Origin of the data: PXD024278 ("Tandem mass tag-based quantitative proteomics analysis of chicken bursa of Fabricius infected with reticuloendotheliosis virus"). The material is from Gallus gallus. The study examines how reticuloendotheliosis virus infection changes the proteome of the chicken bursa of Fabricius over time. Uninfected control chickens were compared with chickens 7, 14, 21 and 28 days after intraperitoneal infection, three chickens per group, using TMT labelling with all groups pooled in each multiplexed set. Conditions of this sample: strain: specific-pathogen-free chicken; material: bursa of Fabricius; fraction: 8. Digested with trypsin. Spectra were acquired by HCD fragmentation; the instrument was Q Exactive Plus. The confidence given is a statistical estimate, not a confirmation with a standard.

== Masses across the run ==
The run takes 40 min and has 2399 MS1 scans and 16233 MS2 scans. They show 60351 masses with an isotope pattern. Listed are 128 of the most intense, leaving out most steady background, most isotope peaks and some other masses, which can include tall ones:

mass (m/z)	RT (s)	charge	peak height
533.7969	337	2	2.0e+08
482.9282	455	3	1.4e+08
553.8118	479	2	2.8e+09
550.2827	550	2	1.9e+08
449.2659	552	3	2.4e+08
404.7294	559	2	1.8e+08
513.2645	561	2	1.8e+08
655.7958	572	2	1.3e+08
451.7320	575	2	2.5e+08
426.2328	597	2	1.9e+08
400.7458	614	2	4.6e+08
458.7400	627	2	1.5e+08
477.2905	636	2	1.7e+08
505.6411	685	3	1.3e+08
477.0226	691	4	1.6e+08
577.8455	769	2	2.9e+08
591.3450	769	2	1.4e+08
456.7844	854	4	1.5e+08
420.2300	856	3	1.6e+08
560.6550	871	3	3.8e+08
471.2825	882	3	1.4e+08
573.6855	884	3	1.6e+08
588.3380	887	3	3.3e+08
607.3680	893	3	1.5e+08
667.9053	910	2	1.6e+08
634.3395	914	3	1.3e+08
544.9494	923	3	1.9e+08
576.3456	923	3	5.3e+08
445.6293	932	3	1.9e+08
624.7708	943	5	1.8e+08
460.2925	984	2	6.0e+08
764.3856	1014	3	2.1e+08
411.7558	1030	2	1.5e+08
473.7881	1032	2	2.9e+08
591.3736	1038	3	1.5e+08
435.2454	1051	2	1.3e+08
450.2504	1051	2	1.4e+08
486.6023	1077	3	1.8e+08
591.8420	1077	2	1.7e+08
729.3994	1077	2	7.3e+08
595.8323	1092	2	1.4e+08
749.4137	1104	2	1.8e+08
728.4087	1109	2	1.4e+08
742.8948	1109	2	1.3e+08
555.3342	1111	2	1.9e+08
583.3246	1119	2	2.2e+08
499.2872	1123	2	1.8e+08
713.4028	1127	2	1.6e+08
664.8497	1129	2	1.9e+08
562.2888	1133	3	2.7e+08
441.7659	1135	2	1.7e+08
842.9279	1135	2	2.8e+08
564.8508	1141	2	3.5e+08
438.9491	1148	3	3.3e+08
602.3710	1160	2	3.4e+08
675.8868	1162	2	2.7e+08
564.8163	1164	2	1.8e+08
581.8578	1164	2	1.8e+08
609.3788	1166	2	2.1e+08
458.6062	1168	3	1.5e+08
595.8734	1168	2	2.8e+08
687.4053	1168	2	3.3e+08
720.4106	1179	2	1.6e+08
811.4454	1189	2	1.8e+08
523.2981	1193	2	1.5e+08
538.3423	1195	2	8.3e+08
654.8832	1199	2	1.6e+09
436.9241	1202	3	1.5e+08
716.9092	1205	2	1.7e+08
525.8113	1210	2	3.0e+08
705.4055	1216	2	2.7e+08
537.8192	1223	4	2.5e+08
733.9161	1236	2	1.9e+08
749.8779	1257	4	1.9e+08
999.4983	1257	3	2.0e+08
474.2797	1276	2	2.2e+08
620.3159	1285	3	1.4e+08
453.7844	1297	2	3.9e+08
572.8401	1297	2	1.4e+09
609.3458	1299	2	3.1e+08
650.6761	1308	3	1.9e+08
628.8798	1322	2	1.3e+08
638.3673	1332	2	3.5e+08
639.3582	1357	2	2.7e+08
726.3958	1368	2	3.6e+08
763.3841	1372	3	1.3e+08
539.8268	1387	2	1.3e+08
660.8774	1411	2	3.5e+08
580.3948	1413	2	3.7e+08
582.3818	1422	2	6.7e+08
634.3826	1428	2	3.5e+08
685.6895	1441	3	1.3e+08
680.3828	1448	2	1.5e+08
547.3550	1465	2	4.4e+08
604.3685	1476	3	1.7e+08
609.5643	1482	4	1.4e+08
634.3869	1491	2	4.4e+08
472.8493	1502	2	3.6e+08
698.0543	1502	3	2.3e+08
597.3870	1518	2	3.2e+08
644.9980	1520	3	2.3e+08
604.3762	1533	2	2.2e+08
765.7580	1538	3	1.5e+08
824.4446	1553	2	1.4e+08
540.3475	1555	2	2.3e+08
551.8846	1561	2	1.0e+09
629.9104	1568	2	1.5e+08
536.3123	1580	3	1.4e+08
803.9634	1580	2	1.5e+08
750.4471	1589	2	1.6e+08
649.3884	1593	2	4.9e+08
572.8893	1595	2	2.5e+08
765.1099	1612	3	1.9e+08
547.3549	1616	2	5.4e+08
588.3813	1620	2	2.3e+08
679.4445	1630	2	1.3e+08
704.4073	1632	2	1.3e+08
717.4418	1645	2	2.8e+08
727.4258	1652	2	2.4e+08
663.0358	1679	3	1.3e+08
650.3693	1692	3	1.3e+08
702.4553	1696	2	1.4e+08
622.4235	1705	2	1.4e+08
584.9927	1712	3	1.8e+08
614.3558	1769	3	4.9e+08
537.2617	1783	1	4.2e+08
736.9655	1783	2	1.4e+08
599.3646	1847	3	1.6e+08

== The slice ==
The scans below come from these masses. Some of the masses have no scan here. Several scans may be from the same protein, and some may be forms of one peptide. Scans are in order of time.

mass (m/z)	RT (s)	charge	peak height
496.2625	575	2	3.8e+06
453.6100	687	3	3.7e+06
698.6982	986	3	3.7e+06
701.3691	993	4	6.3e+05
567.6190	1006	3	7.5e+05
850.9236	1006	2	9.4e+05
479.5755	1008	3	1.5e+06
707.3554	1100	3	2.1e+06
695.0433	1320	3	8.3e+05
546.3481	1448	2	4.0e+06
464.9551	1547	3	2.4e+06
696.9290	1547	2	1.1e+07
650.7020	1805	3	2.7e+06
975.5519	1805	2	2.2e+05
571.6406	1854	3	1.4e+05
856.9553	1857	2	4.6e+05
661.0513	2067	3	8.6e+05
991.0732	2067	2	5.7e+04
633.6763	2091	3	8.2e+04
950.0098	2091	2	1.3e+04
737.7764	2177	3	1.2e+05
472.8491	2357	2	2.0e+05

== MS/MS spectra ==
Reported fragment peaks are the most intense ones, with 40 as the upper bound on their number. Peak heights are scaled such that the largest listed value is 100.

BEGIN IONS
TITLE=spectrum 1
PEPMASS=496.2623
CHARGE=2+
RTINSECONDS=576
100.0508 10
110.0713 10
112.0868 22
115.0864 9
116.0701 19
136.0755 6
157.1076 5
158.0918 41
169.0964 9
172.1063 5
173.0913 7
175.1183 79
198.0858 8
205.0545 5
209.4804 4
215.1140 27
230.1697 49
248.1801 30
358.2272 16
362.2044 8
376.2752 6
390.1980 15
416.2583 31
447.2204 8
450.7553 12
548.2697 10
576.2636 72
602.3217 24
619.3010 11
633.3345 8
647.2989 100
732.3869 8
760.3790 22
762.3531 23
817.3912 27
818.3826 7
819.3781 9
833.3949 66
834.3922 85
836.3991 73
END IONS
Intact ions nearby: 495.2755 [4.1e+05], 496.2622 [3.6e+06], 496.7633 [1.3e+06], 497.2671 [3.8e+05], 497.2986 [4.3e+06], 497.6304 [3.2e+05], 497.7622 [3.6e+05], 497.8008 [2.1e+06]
Candidate peptides:
- (tmt)-C(cam)GEALGR - 90%
From: 26S proteasome non-ATPase regulatory subunit 8 (PSMD8, A0A8V0Y2J6)
Fragment annotation:
175.1183 → y(1)
416.2583 → y(4)
602.3217 → y(6)
390.1980 → b(1)
447.2204 → b(2)
576.2636 → b(3)
647.2989 → b(4)
760.3790 → b(5)
157.1076 → y(1)-H2O
158.0918 → y(1)-NH3
215.1140 → y(2)-NH3
362.2044 → a(1)
548.2697 → a(3)
619.3010 → a(4)
732.3869 → a(5)
112.0868 → imm(R-NH3)
230.1697 → whole tag

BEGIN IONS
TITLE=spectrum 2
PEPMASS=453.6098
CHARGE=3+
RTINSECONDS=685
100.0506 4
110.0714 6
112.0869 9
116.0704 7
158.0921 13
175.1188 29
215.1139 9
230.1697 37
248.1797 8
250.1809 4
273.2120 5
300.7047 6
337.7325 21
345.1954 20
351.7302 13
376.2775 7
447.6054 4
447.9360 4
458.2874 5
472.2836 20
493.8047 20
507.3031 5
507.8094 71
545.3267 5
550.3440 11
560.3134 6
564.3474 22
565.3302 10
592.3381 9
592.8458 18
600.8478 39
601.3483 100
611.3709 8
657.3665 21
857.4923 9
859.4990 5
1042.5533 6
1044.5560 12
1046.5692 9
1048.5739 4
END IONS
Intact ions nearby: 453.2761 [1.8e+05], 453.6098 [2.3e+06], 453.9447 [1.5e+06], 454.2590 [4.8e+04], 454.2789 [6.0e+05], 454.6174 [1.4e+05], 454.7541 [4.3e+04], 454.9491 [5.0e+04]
Candidate peptides:
- (tmt)-DK(tmt)PGSALGR - 99%
From: SHC SH2 domain-binding protein 1 (SHCBP1, A0A8V0ZUM9)
Fragment annotation:
175.1188 → y(1)
560.3134 → y(6)
657.3665 → y(7)
345.1954 → b(1)
351.7302 → b(2)^2+
472.2836 → b(5)^2+
564.3474 → b(7)^2+
158.0921 → y(1)-NH3
215.1139 → y(2)-NH3
447.6054 → p-H2O^3+
447.9360 → p-NH3^3+
112.0869 → imm(R-NH3)
230.1697 → whole tag

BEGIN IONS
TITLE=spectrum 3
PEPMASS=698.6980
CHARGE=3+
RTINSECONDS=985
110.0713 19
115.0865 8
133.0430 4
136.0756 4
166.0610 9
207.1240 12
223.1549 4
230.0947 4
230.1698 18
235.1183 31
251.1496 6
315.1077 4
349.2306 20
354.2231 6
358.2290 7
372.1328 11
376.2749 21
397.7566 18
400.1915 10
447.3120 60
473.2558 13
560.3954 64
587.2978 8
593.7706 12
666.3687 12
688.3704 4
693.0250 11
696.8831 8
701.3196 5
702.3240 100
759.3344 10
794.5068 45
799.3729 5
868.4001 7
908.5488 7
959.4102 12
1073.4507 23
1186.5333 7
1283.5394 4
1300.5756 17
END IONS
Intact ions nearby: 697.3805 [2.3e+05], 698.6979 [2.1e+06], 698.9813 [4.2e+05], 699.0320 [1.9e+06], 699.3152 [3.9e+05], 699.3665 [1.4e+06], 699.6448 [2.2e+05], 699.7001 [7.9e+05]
Candidate peptides:
- (tmt)-QDNDPC(cam)NLNPHLAK(tmt) - 99%
From: von Willebrand factor (VWF, F5XVB5)
Fragment annotation:
376.2749 → y(1)
447.3120 → y(2)
560.3954 → y(3)
349.2306 → y(4)^2+
794.5068 → y(5)
397.7566 → y(5)^2+
908.5488 → y(6)
696.8831 → y(10)^2+
358.2290 → b(1)
473.2558 → b(2)
587.2978 → b(3)
702.3240 → b(4)
799.3729 → b(5)
959.4102 → b(6)
1073.4507 → b(7)
1186.5333 → b(8)
1300.5756 → b(9)
688.3704 → y(10)-NH3^2+
1283.5394 → b(9)-NH3
759.3344 → b(11)-NH3^2+
693.0250 → p-NH3^3+
207.1240 → int PH-CO
223.1549 → int HL-CO
235.1183 → int PH
251.1496 → int HL
372.1328 → int PC(cam)N
110.0713 → imm(H)
133.0430 → imm(C(cam))
230.1698 → whole tag

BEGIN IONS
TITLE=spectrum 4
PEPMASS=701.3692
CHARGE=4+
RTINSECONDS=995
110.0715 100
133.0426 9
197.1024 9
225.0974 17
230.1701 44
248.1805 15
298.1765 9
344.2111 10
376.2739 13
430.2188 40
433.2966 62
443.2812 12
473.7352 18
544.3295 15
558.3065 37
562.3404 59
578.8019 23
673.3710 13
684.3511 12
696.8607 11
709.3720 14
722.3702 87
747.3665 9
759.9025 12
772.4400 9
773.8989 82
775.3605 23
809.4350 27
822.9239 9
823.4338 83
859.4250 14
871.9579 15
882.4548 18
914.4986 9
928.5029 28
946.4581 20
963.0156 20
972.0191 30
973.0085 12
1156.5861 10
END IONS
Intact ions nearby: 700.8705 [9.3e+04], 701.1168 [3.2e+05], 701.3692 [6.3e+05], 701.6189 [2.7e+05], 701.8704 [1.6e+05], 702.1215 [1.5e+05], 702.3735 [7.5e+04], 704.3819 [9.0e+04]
Candidate peptides:
- (tmt)-NVN(deam)GC(cam)VGEK(tmt)EVPISHC(cam)EGK(tmt) at M+1 - 90%
From: von Willebrand factor (VWF, F5XVB5)
Fragment annotation:
376.2739 → y(1)
433.2966 → y(2)
562.3404 → y(3)
722.3702 → y(4)
859.4250 → y(5)
430.2188 → y(5)^2+
946.4581 → y(6)
473.7352 → y(6)^2+
1156.5861 → y(8)
578.8019 → y(8)^2+
344.2111 → b(1)
443.2812 → b(2)
558.3065 → b(3)
775.3605 → b(5)
709.3720 → b(9)^2+
773.8989 → b(10)^2+
823.4338 → b(11)^2+
871.9579 → b(12)^2+
928.5029 → b(13)^2+
972.0191 → b(14)^2+
747.3665 → b(16)^3+
544.3295 → y(3)-H2O
684.3511 → y(10)-NH3^2+
963.0156 → b(14)-H2O^2+
696.8607 → p-NH3^4+
197.1024 → int SH-CO
225.0974 → int SH
298.1765 → int PIS
673.3710 → int GEK(tmt)E
110.0715 → imm(H)
133.0426 → imm(C(cam))
230.1701 → whole tag

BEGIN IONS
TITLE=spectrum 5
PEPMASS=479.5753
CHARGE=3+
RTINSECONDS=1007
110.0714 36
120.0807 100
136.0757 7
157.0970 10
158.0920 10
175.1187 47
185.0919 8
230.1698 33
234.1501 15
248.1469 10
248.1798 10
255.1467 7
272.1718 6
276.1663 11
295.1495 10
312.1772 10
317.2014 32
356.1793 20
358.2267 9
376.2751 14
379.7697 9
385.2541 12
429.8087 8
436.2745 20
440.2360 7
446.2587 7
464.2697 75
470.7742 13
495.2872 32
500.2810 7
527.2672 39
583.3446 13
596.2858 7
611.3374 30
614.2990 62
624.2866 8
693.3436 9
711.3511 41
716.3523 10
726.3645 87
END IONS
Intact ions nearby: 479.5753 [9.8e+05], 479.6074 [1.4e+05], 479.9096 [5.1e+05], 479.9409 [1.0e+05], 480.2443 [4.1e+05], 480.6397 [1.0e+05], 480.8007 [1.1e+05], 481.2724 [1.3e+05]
Candidate peptides:
- (tmt)-SFFDPSSQHR - 99%
From: Zinc finger C3HC-type containing 1 (ZC3HC1, A0A8V0XQU1)
Fragment annotation:
175.1187 → y(1)
312.1772 → y(2)
440.2360 → y(3)
527.2672 → y(4)
614.2990 → y(5)
711.3511 → y(6)
356.1793 → y(6)^2+
317.2014 → b(1)
464.2697 → b(2)
611.3374 → b(3)
726.3645 → b(4)
158.0920 → y(1)-NH3
295.1495 → y(2)-NH3
596.2858 → y(5)-H2O
693.3436 → y(6)-H2O
446.2587 → b(2)-H2O
436.2745 → a(2)
583.3446 → a(3)
157.0970 → int PS-CO
185.0919 → int PS
110.0714 → imm(H)
120.0807 → imm(F)
230.1698 → whole tag

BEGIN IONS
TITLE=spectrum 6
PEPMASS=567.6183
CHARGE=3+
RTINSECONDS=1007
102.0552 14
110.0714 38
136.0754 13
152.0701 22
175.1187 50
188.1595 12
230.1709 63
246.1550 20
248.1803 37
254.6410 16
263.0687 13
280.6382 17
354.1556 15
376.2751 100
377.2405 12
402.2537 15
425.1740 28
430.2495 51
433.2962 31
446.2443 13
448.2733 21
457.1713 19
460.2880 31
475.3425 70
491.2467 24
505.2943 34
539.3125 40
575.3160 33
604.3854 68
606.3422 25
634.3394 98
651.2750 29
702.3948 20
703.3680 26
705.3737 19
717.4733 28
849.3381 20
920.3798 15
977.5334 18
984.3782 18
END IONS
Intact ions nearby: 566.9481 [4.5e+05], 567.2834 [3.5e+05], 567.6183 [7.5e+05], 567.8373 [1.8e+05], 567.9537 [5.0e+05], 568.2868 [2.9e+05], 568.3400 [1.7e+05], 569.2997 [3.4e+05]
Candidate peptides:
- (tmt)-M(ox)NC(cam)M(ox)DAIEVK(tmt) - 99%
From: von Willebrand factor (VWF, F5XVB5)
Fragment annotation:
376.2751 → y(1)
475.3425 → y(2)
604.3854 → y(3)
717.4733 → y(4)
491.2467 → b(2)
651.2750 → b(3)
984.3782 → b(6)
849.3381 → b(5)-CH4SO
920.3798 → b(6)-CH4SO
102.0552 → imm(E)
230.1709 → whole tag

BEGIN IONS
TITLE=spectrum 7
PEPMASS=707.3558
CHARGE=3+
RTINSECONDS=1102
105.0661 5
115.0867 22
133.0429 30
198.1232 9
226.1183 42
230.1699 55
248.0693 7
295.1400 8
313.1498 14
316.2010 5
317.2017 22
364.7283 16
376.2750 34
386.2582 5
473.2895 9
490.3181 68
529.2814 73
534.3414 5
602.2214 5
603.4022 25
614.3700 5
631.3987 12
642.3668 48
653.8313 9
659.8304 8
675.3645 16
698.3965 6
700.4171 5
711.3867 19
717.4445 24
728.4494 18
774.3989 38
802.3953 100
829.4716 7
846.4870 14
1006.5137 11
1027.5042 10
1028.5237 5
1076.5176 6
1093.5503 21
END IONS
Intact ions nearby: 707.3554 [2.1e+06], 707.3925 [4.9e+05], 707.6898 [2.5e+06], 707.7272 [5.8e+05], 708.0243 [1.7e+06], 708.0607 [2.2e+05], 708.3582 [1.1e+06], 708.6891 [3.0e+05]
Candidate peptides:
- (tmt)-SPDLC(cam)PQSC(cam)ENLNK(tmt) - 99%
From: von Willebrand factor (VWF, F5XVB5)
Fragment annotation:
376.2750 → y(1)
490.3181 → y(2)
603.4022 → y(3)
717.4445 → y(4)
846.4870 → y(5)
1006.5137 → y(6)
1093.5503 → y(7)
659.8304 → y(9)^2+
317.2017 → b(1)
529.2814 → b(3)
642.3668 → b(4)
802.3953 → b(5)
1027.5042 → b(7)
473.2895 → y(2)-NH3
700.4171 → y(4)-NH3
1076.5176 → y(7)-NH3
386.2582 → a(2)
614.3700 → a(4)
774.3989 → a(5)
198.1232 → int PQ-CO
226.1183 → int PQ
248.0693 → int SC(cam)
295.1400 → int PQS-H2O
313.1498 → int PQS
602.2214 → int PQSC(cam)E
133.0429 → imm(C(cam))
230.1699 → whole tag

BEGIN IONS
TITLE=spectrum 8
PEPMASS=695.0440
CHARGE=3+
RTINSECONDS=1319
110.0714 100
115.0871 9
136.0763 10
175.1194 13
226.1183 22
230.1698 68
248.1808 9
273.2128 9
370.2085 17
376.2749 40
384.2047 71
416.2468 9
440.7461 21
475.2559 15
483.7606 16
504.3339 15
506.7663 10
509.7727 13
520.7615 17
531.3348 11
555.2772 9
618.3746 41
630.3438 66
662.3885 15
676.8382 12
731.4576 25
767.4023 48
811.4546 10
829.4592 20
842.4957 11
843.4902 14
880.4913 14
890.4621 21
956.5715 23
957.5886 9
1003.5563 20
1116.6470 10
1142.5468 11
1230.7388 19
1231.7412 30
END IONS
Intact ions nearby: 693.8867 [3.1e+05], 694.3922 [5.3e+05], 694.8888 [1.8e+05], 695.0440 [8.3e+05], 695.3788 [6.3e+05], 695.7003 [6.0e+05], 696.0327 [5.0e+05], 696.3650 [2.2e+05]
Candidate peptides:
- (tmt)-WVDHLC(cam)SPQINQK(tmt) - 99%
From: WD repeat-containing protein 11 (WDR11, A0A8V0X592)
Fragment annotation:
376.2749 → y(1)
504.3339 → y(2)
618.3746 → y(3)
731.4576 → y(4)
956.5715 → y(6)
416.2468 → b(1)
630.3438 → b(3)
767.4023 → b(4)
384.2047 → b(4)^2+
880.4913 → b(5)
440.7461 → b(5)^2+
520.7615 → b(6)^2+
676.8382 → b(9)^2+
842.4957 → y(5)-NH3
555.2772 → b(7)-H2O^2+
226.1183 → int PQ
110.0714 → imm(H)
230.1698 → whole tag

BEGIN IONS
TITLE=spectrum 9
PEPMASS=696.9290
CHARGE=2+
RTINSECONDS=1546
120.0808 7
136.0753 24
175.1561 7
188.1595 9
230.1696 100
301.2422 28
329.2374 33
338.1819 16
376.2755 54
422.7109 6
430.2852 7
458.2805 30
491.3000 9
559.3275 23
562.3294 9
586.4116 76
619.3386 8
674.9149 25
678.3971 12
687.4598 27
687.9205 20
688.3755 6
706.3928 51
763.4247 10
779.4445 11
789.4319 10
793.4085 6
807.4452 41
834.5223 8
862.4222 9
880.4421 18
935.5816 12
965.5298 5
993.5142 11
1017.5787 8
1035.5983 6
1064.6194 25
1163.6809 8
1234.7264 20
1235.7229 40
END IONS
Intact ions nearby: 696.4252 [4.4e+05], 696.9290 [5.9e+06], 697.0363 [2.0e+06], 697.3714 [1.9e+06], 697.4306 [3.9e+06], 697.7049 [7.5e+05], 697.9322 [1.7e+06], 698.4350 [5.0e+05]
Candidate peptides:
- (tmt)-VETFTPLK(tmt) - 99%
From: Zinc finger C3HC-type containing 1 (ZC3HC1, A0A8V0XQU1)
Fragment annotation:
376.2755 → y(1)
586.4116 → y(3)
687.4598 → y(4)
834.5223 → y(5)
935.5816 → y(6)
1064.6194 → y(7)
329.2374 → b(1)
458.2805 → b(2)
559.3275 → b(3)
706.3928 → b(4)
807.4452 → b(5)
1017.5787 → b(7)
789.4319 → b(5)-H2O
301.2422 → a(1)
430.2852 → a(2)
678.3971 → a(4)
779.4445 → a(5)
687.9205 → p-H2O^2+
120.0808 → imm(F)
230.1696 → whole tag

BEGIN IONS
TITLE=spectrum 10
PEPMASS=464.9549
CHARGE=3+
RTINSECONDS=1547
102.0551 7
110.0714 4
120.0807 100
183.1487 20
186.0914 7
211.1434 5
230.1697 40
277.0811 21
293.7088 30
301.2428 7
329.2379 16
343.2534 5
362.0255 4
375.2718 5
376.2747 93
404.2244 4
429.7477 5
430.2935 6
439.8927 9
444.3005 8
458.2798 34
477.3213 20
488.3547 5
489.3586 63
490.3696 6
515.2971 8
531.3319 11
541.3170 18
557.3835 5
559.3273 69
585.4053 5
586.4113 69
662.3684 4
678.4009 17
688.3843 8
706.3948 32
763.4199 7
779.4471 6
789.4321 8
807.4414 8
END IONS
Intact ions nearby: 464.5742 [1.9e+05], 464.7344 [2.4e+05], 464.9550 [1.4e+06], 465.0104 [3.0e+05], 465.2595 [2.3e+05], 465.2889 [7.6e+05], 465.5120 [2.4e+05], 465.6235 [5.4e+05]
Same neutral mass as scan 9, in a different charge state and at about the same time. Shared peaks include scan 9's b(1), b(2), b(3), b(4), b(5), y(1) and y(3).
Candidate peptides:
- (tmt)-VETFTPLK(tmt) - 99%
From: Zinc finger C3HC-type containing 1 (ZC3HC1, A0A8V0XQU1)
Fragment annotation:
376.2747 → y(1)
489.3586 → y(2)
586.4113 → y(3)
293.7088 → y(3)^2+
329.2379 → b(1)
458.2798 → b(2)
559.3273 → b(3)
706.3948 → b(4)
807.4414 → b(5)
541.3170 → b(3)-H2O
688.3843 → b(4)-H2O
789.4321 → b(5)-H2O
301.2428 → a(1)
531.3319 → a(3)
678.4009 → a(4)
779.4471 → a(5)
183.1487 → int PL-CO
211.1434 → int PL
102.0551 → imm(E)
120.0807 → imm(F)
230.1697 → whole tag

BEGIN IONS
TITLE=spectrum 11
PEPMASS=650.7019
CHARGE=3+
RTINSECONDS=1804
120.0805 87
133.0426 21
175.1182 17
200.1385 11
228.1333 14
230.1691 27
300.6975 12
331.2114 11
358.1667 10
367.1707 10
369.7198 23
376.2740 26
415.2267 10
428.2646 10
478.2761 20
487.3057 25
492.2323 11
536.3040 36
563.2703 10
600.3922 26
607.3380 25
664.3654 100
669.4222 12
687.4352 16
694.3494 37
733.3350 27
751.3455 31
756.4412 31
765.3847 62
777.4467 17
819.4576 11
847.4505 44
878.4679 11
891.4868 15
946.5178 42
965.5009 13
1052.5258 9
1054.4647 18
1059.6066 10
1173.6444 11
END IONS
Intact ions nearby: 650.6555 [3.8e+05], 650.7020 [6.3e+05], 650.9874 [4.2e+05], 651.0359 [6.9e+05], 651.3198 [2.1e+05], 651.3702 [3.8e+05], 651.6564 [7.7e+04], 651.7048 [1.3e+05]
Candidate peptides:
- (tmt)-TVGLSC(cam)VLNIGAC(cam)K(tmt) - 99%
From: Peptidyl-prolyl cis-trans isomerase D (PPID, E1BXG9)
Fragment annotation:
376.2740 → y(1)
536.3040 → y(2)
607.3380 → y(3)
664.3654 → y(4)
777.4467 → y(5)
891.4868 → y(6)
487.3057 → b(3)
600.3922 → b(4)
847.4505 → b(6)
946.5178 → b(7)
1059.6066 → b(8)
1173.6444 → b(9)
819.4576 → a(6)
200.1385 → int LN-CO
228.1333 → int LN
133.0426 → imm(C(cam))
230.1691 → whole tag

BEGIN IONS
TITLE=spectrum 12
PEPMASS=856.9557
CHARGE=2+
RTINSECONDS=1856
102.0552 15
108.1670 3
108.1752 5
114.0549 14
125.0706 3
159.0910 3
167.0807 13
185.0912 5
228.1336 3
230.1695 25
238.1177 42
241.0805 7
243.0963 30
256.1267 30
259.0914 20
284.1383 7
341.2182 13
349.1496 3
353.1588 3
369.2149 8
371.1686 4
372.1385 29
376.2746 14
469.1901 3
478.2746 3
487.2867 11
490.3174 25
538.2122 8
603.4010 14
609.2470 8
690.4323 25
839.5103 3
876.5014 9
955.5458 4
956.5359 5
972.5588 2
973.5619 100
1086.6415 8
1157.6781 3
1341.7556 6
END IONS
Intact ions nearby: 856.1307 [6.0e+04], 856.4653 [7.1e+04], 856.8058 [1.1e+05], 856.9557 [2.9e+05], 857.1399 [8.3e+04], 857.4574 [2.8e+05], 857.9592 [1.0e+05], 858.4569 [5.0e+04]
Candidate peptides:
- (ac)-AEEPSALPWSINK(tmt) - 99%
From: Serine/threonine-protein kinase OSR1 (OXSR1, A0A3Q2U9U9)
Fragment annotation:
376.2746 → y(1)
490.3174 → y(2)
603.4010 → y(3)
690.4323 → y(4)
876.5014 → y(5)
973.5619 → y(6)
487.2867 → y(6)^2+
1086.6415 → y(7)
1157.6781 → y(8)
1341.7556 → y(10)
114.0549 → b(1)
243.0963 → b(2)
372.1385 → b(3)
469.1901 → b(4)
955.5458 → y(6)-H2O
956.5359 → y(6)-NH3
478.2746 → y(6)-H2O^2+
538.2122 → b(5)-H2O
609.2470 → b(6)-H2O
167.0807 → int PS-H2O
185.0912 → int PS
228.1336 → int IN
238.1177 → int PSA-H2O
241.0805 → int EE-H2O
256.1267 → int PSA
259.0914 → int EE
284.1383 → int PW
353.1588 → int PWS-H2O
371.1686 → int PWS
102.0552 → imm(E)
159.0910 → imm(W)
230.1695 → whole tag

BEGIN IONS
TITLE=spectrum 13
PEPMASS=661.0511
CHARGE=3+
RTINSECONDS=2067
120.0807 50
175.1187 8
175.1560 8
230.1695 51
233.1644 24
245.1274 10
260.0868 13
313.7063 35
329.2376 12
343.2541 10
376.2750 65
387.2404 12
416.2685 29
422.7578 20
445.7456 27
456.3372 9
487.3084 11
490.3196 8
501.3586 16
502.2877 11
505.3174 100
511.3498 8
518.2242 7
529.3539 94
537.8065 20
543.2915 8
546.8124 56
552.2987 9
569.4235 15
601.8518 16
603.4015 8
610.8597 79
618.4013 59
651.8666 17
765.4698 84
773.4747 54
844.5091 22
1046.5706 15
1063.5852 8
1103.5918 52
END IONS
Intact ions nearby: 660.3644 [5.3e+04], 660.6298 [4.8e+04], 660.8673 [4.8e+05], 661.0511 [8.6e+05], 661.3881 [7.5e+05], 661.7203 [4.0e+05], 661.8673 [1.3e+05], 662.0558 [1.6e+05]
Candidate peptides:
- (tmt)-VSIPFASN(deam)GIFIEK(tmt) - 95%
From: von Willebrand factor (VWF, F5XVB5)
Fragment annotation:
376.2750 → y(1)
505.3174 → y(2)
618.4013 → y(3)
765.4698 → y(4)
329.2376 → b(1)
416.2685 → b(2)
529.3539 → b(3)
773.4747 → b(5)
844.5091 → b(6)
1046.5706 → b(8)
1103.5918 → b(9)
487.3084 → y(2)-H2O
501.3586 → a(3)
245.1274 → int PF
260.0868 → int SN(deam)G
518.2242 → int PFASN(deam)
120.0807 → imm(F)
230.1695 → whole tag

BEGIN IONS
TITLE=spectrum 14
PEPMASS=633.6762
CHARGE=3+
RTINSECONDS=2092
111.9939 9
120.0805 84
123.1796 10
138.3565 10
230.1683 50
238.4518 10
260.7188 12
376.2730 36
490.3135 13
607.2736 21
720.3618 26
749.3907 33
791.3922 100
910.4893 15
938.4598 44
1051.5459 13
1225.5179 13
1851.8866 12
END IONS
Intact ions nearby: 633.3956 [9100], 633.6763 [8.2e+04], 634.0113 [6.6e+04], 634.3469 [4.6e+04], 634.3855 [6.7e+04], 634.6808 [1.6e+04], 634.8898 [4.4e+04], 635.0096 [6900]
Candidate peptides:
- (tmt)-MMDLAFLVDGSNK(tmt) - 99%
From: von Willebrand factor (VWF, F5XVB5)
Fragment annotation:
376.2730 → y(1)
490.3135 → y(2)
749.3907 → y(5)
607.2736 → b(3)
720.3618 → b(4)
791.3922 → b(5)
938.4598 → b(6)
1051.5459 → b(7)
120.0805 → imm(F)
230.1683 → whole tag

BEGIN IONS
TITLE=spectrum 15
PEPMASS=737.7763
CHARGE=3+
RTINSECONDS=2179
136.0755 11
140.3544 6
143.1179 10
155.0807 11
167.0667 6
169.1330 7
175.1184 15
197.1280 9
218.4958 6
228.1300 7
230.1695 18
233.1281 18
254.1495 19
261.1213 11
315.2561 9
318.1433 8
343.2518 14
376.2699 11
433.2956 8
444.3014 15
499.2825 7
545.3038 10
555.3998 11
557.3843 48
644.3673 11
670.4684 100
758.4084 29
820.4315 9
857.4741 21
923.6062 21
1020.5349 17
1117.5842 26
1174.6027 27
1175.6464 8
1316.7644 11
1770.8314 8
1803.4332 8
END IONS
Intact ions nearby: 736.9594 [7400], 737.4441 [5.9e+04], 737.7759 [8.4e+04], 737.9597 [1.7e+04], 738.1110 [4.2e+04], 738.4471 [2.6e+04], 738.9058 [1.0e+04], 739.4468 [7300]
Candidate peptides:
- (tmt)-ITLIPVGIGPYVNVEQIR at M+1 - 99%
From: von Willebrand factor (VWF, F5XVB5)
Fragment annotation:
175.1184 → y(1)
545.3038 → y(4)
644.3673 → y(5)
758.4084 → y(6)
857.4741 → y(7)
1020.5349 → y(8)
1117.5842 → y(9)
1174.6027 → y(10)
343.2518 → b(1)
444.3014 → b(2)
557.3843 → b(3)
670.4684 → b(4)
923.6062 → b(7)
315.2561 → a(1)
155.0807 → int GP
169.1330 → int PV-CO
197.1280 → int PV
233.1281 → int PY-CO
254.1495 → int PVG
261.1213 → int PY
318.1433 → int GPY
136.0755 → imm(Y)
230.1695 → whole tag

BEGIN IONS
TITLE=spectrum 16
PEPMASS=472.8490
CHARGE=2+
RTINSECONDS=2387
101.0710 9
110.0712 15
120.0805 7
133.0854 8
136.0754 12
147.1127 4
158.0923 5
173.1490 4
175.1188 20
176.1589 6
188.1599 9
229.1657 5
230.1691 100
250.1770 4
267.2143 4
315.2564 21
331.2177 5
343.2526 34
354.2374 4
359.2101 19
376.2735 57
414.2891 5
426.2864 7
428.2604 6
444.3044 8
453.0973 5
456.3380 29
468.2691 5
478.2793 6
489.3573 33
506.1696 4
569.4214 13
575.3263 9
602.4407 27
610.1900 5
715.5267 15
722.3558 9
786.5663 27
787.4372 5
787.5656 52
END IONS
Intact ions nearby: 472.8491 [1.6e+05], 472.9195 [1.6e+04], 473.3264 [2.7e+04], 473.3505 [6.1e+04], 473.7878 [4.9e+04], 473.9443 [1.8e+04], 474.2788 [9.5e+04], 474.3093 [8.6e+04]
Candidate peptides: unidentified

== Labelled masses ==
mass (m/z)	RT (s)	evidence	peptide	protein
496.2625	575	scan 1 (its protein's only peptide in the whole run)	(tmt)-C(cam)GEALGR	PSMD8 (rests on one peptide)
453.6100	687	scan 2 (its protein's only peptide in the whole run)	(tmt)-DK(tmt)PGSALGR	SHCBP1 (rests on one peptide)
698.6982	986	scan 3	(tmt)-QDNDPC(cam)NLNPHLAK(tmt)	VWF
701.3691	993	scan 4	(tmt)-NVN(deam)GC(cam)VGEK(tmt)EVPISHC(cam)EGK(tmt) at M+1	VWF
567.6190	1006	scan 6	(tmt)-M(ox)NC(cam)M(ox)DAIEVK(tmt)	VWF
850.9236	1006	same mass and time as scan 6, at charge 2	(tmt)-M(ox)NC(cam)M(ox)DAIEVK(tmt)	VWF
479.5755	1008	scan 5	(tmt)-SFFDPSSQHR	ZC3HC1
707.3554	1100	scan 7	(tmt)-SPDLC(cam)PQSC(cam)ENLNK(tmt)	VWF
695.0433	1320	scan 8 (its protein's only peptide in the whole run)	(tmt)-WVDHLC(cam)SPQINQK(tmt)	WDR11 (rests on one peptide)
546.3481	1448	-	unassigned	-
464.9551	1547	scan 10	(tmt)-VETFTPLK(tmt)	ZC3HC1
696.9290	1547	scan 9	(tmt)-VETFTPLK(tmt)	ZC3HC1
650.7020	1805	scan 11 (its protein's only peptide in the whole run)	(tmt)-TVGLSC(cam)VLNIGAC(cam)K(tmt)	PPID (rests on one peptide)
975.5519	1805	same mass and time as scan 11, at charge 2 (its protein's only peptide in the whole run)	(tmt)-TVGLSC(cam)VLNIGAC(cam)K(tmt)	PPID (rests on one peptide)
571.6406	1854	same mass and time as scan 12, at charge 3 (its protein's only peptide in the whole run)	(ac)-AEEPSALPWSINK(tmt)	OXSR1 (rests on one peptide)
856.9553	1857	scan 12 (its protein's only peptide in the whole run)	(ac)-AEEPSALPWSINK(tmt)	OXSR1 (rests on one peptide)
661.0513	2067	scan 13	(tmt)-VSIPFASN(deam)GIFIEK(tmt)	VWF
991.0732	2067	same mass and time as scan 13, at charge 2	(tmt)-VSIPFASN(deam)GIFIEK(tmt)	VWF
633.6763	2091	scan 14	(tmt)-MMDLAFLVDGSNK(tmt)	VWF
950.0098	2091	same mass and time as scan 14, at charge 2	(tmt)-MMDLAFLVDGSNK(tmt)	VWF
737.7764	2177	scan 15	(tmt)-ITLIPVGIGPYVNVEQIR at M+1	VWF
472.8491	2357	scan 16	unassigned	-

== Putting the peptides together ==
- Scans 3, 4, 6, 7, 13, 14 and 15: 7 peptides of von Willebrand factor (VWF, F5XVB5). These scans cover residues 106-119, 562-575, 1121-1134, 1266-1278, 1396-1413, 1983-1992 and 2722-2740 of its 2800 residues.
- Scans 5, 9 and 10: 2 peptides of Zinc finger C3HC-type containing 1 (ZC3HC1, A0A8V0XQU1). These scans cover residues 74-81 and 402-411 of its 484 residues.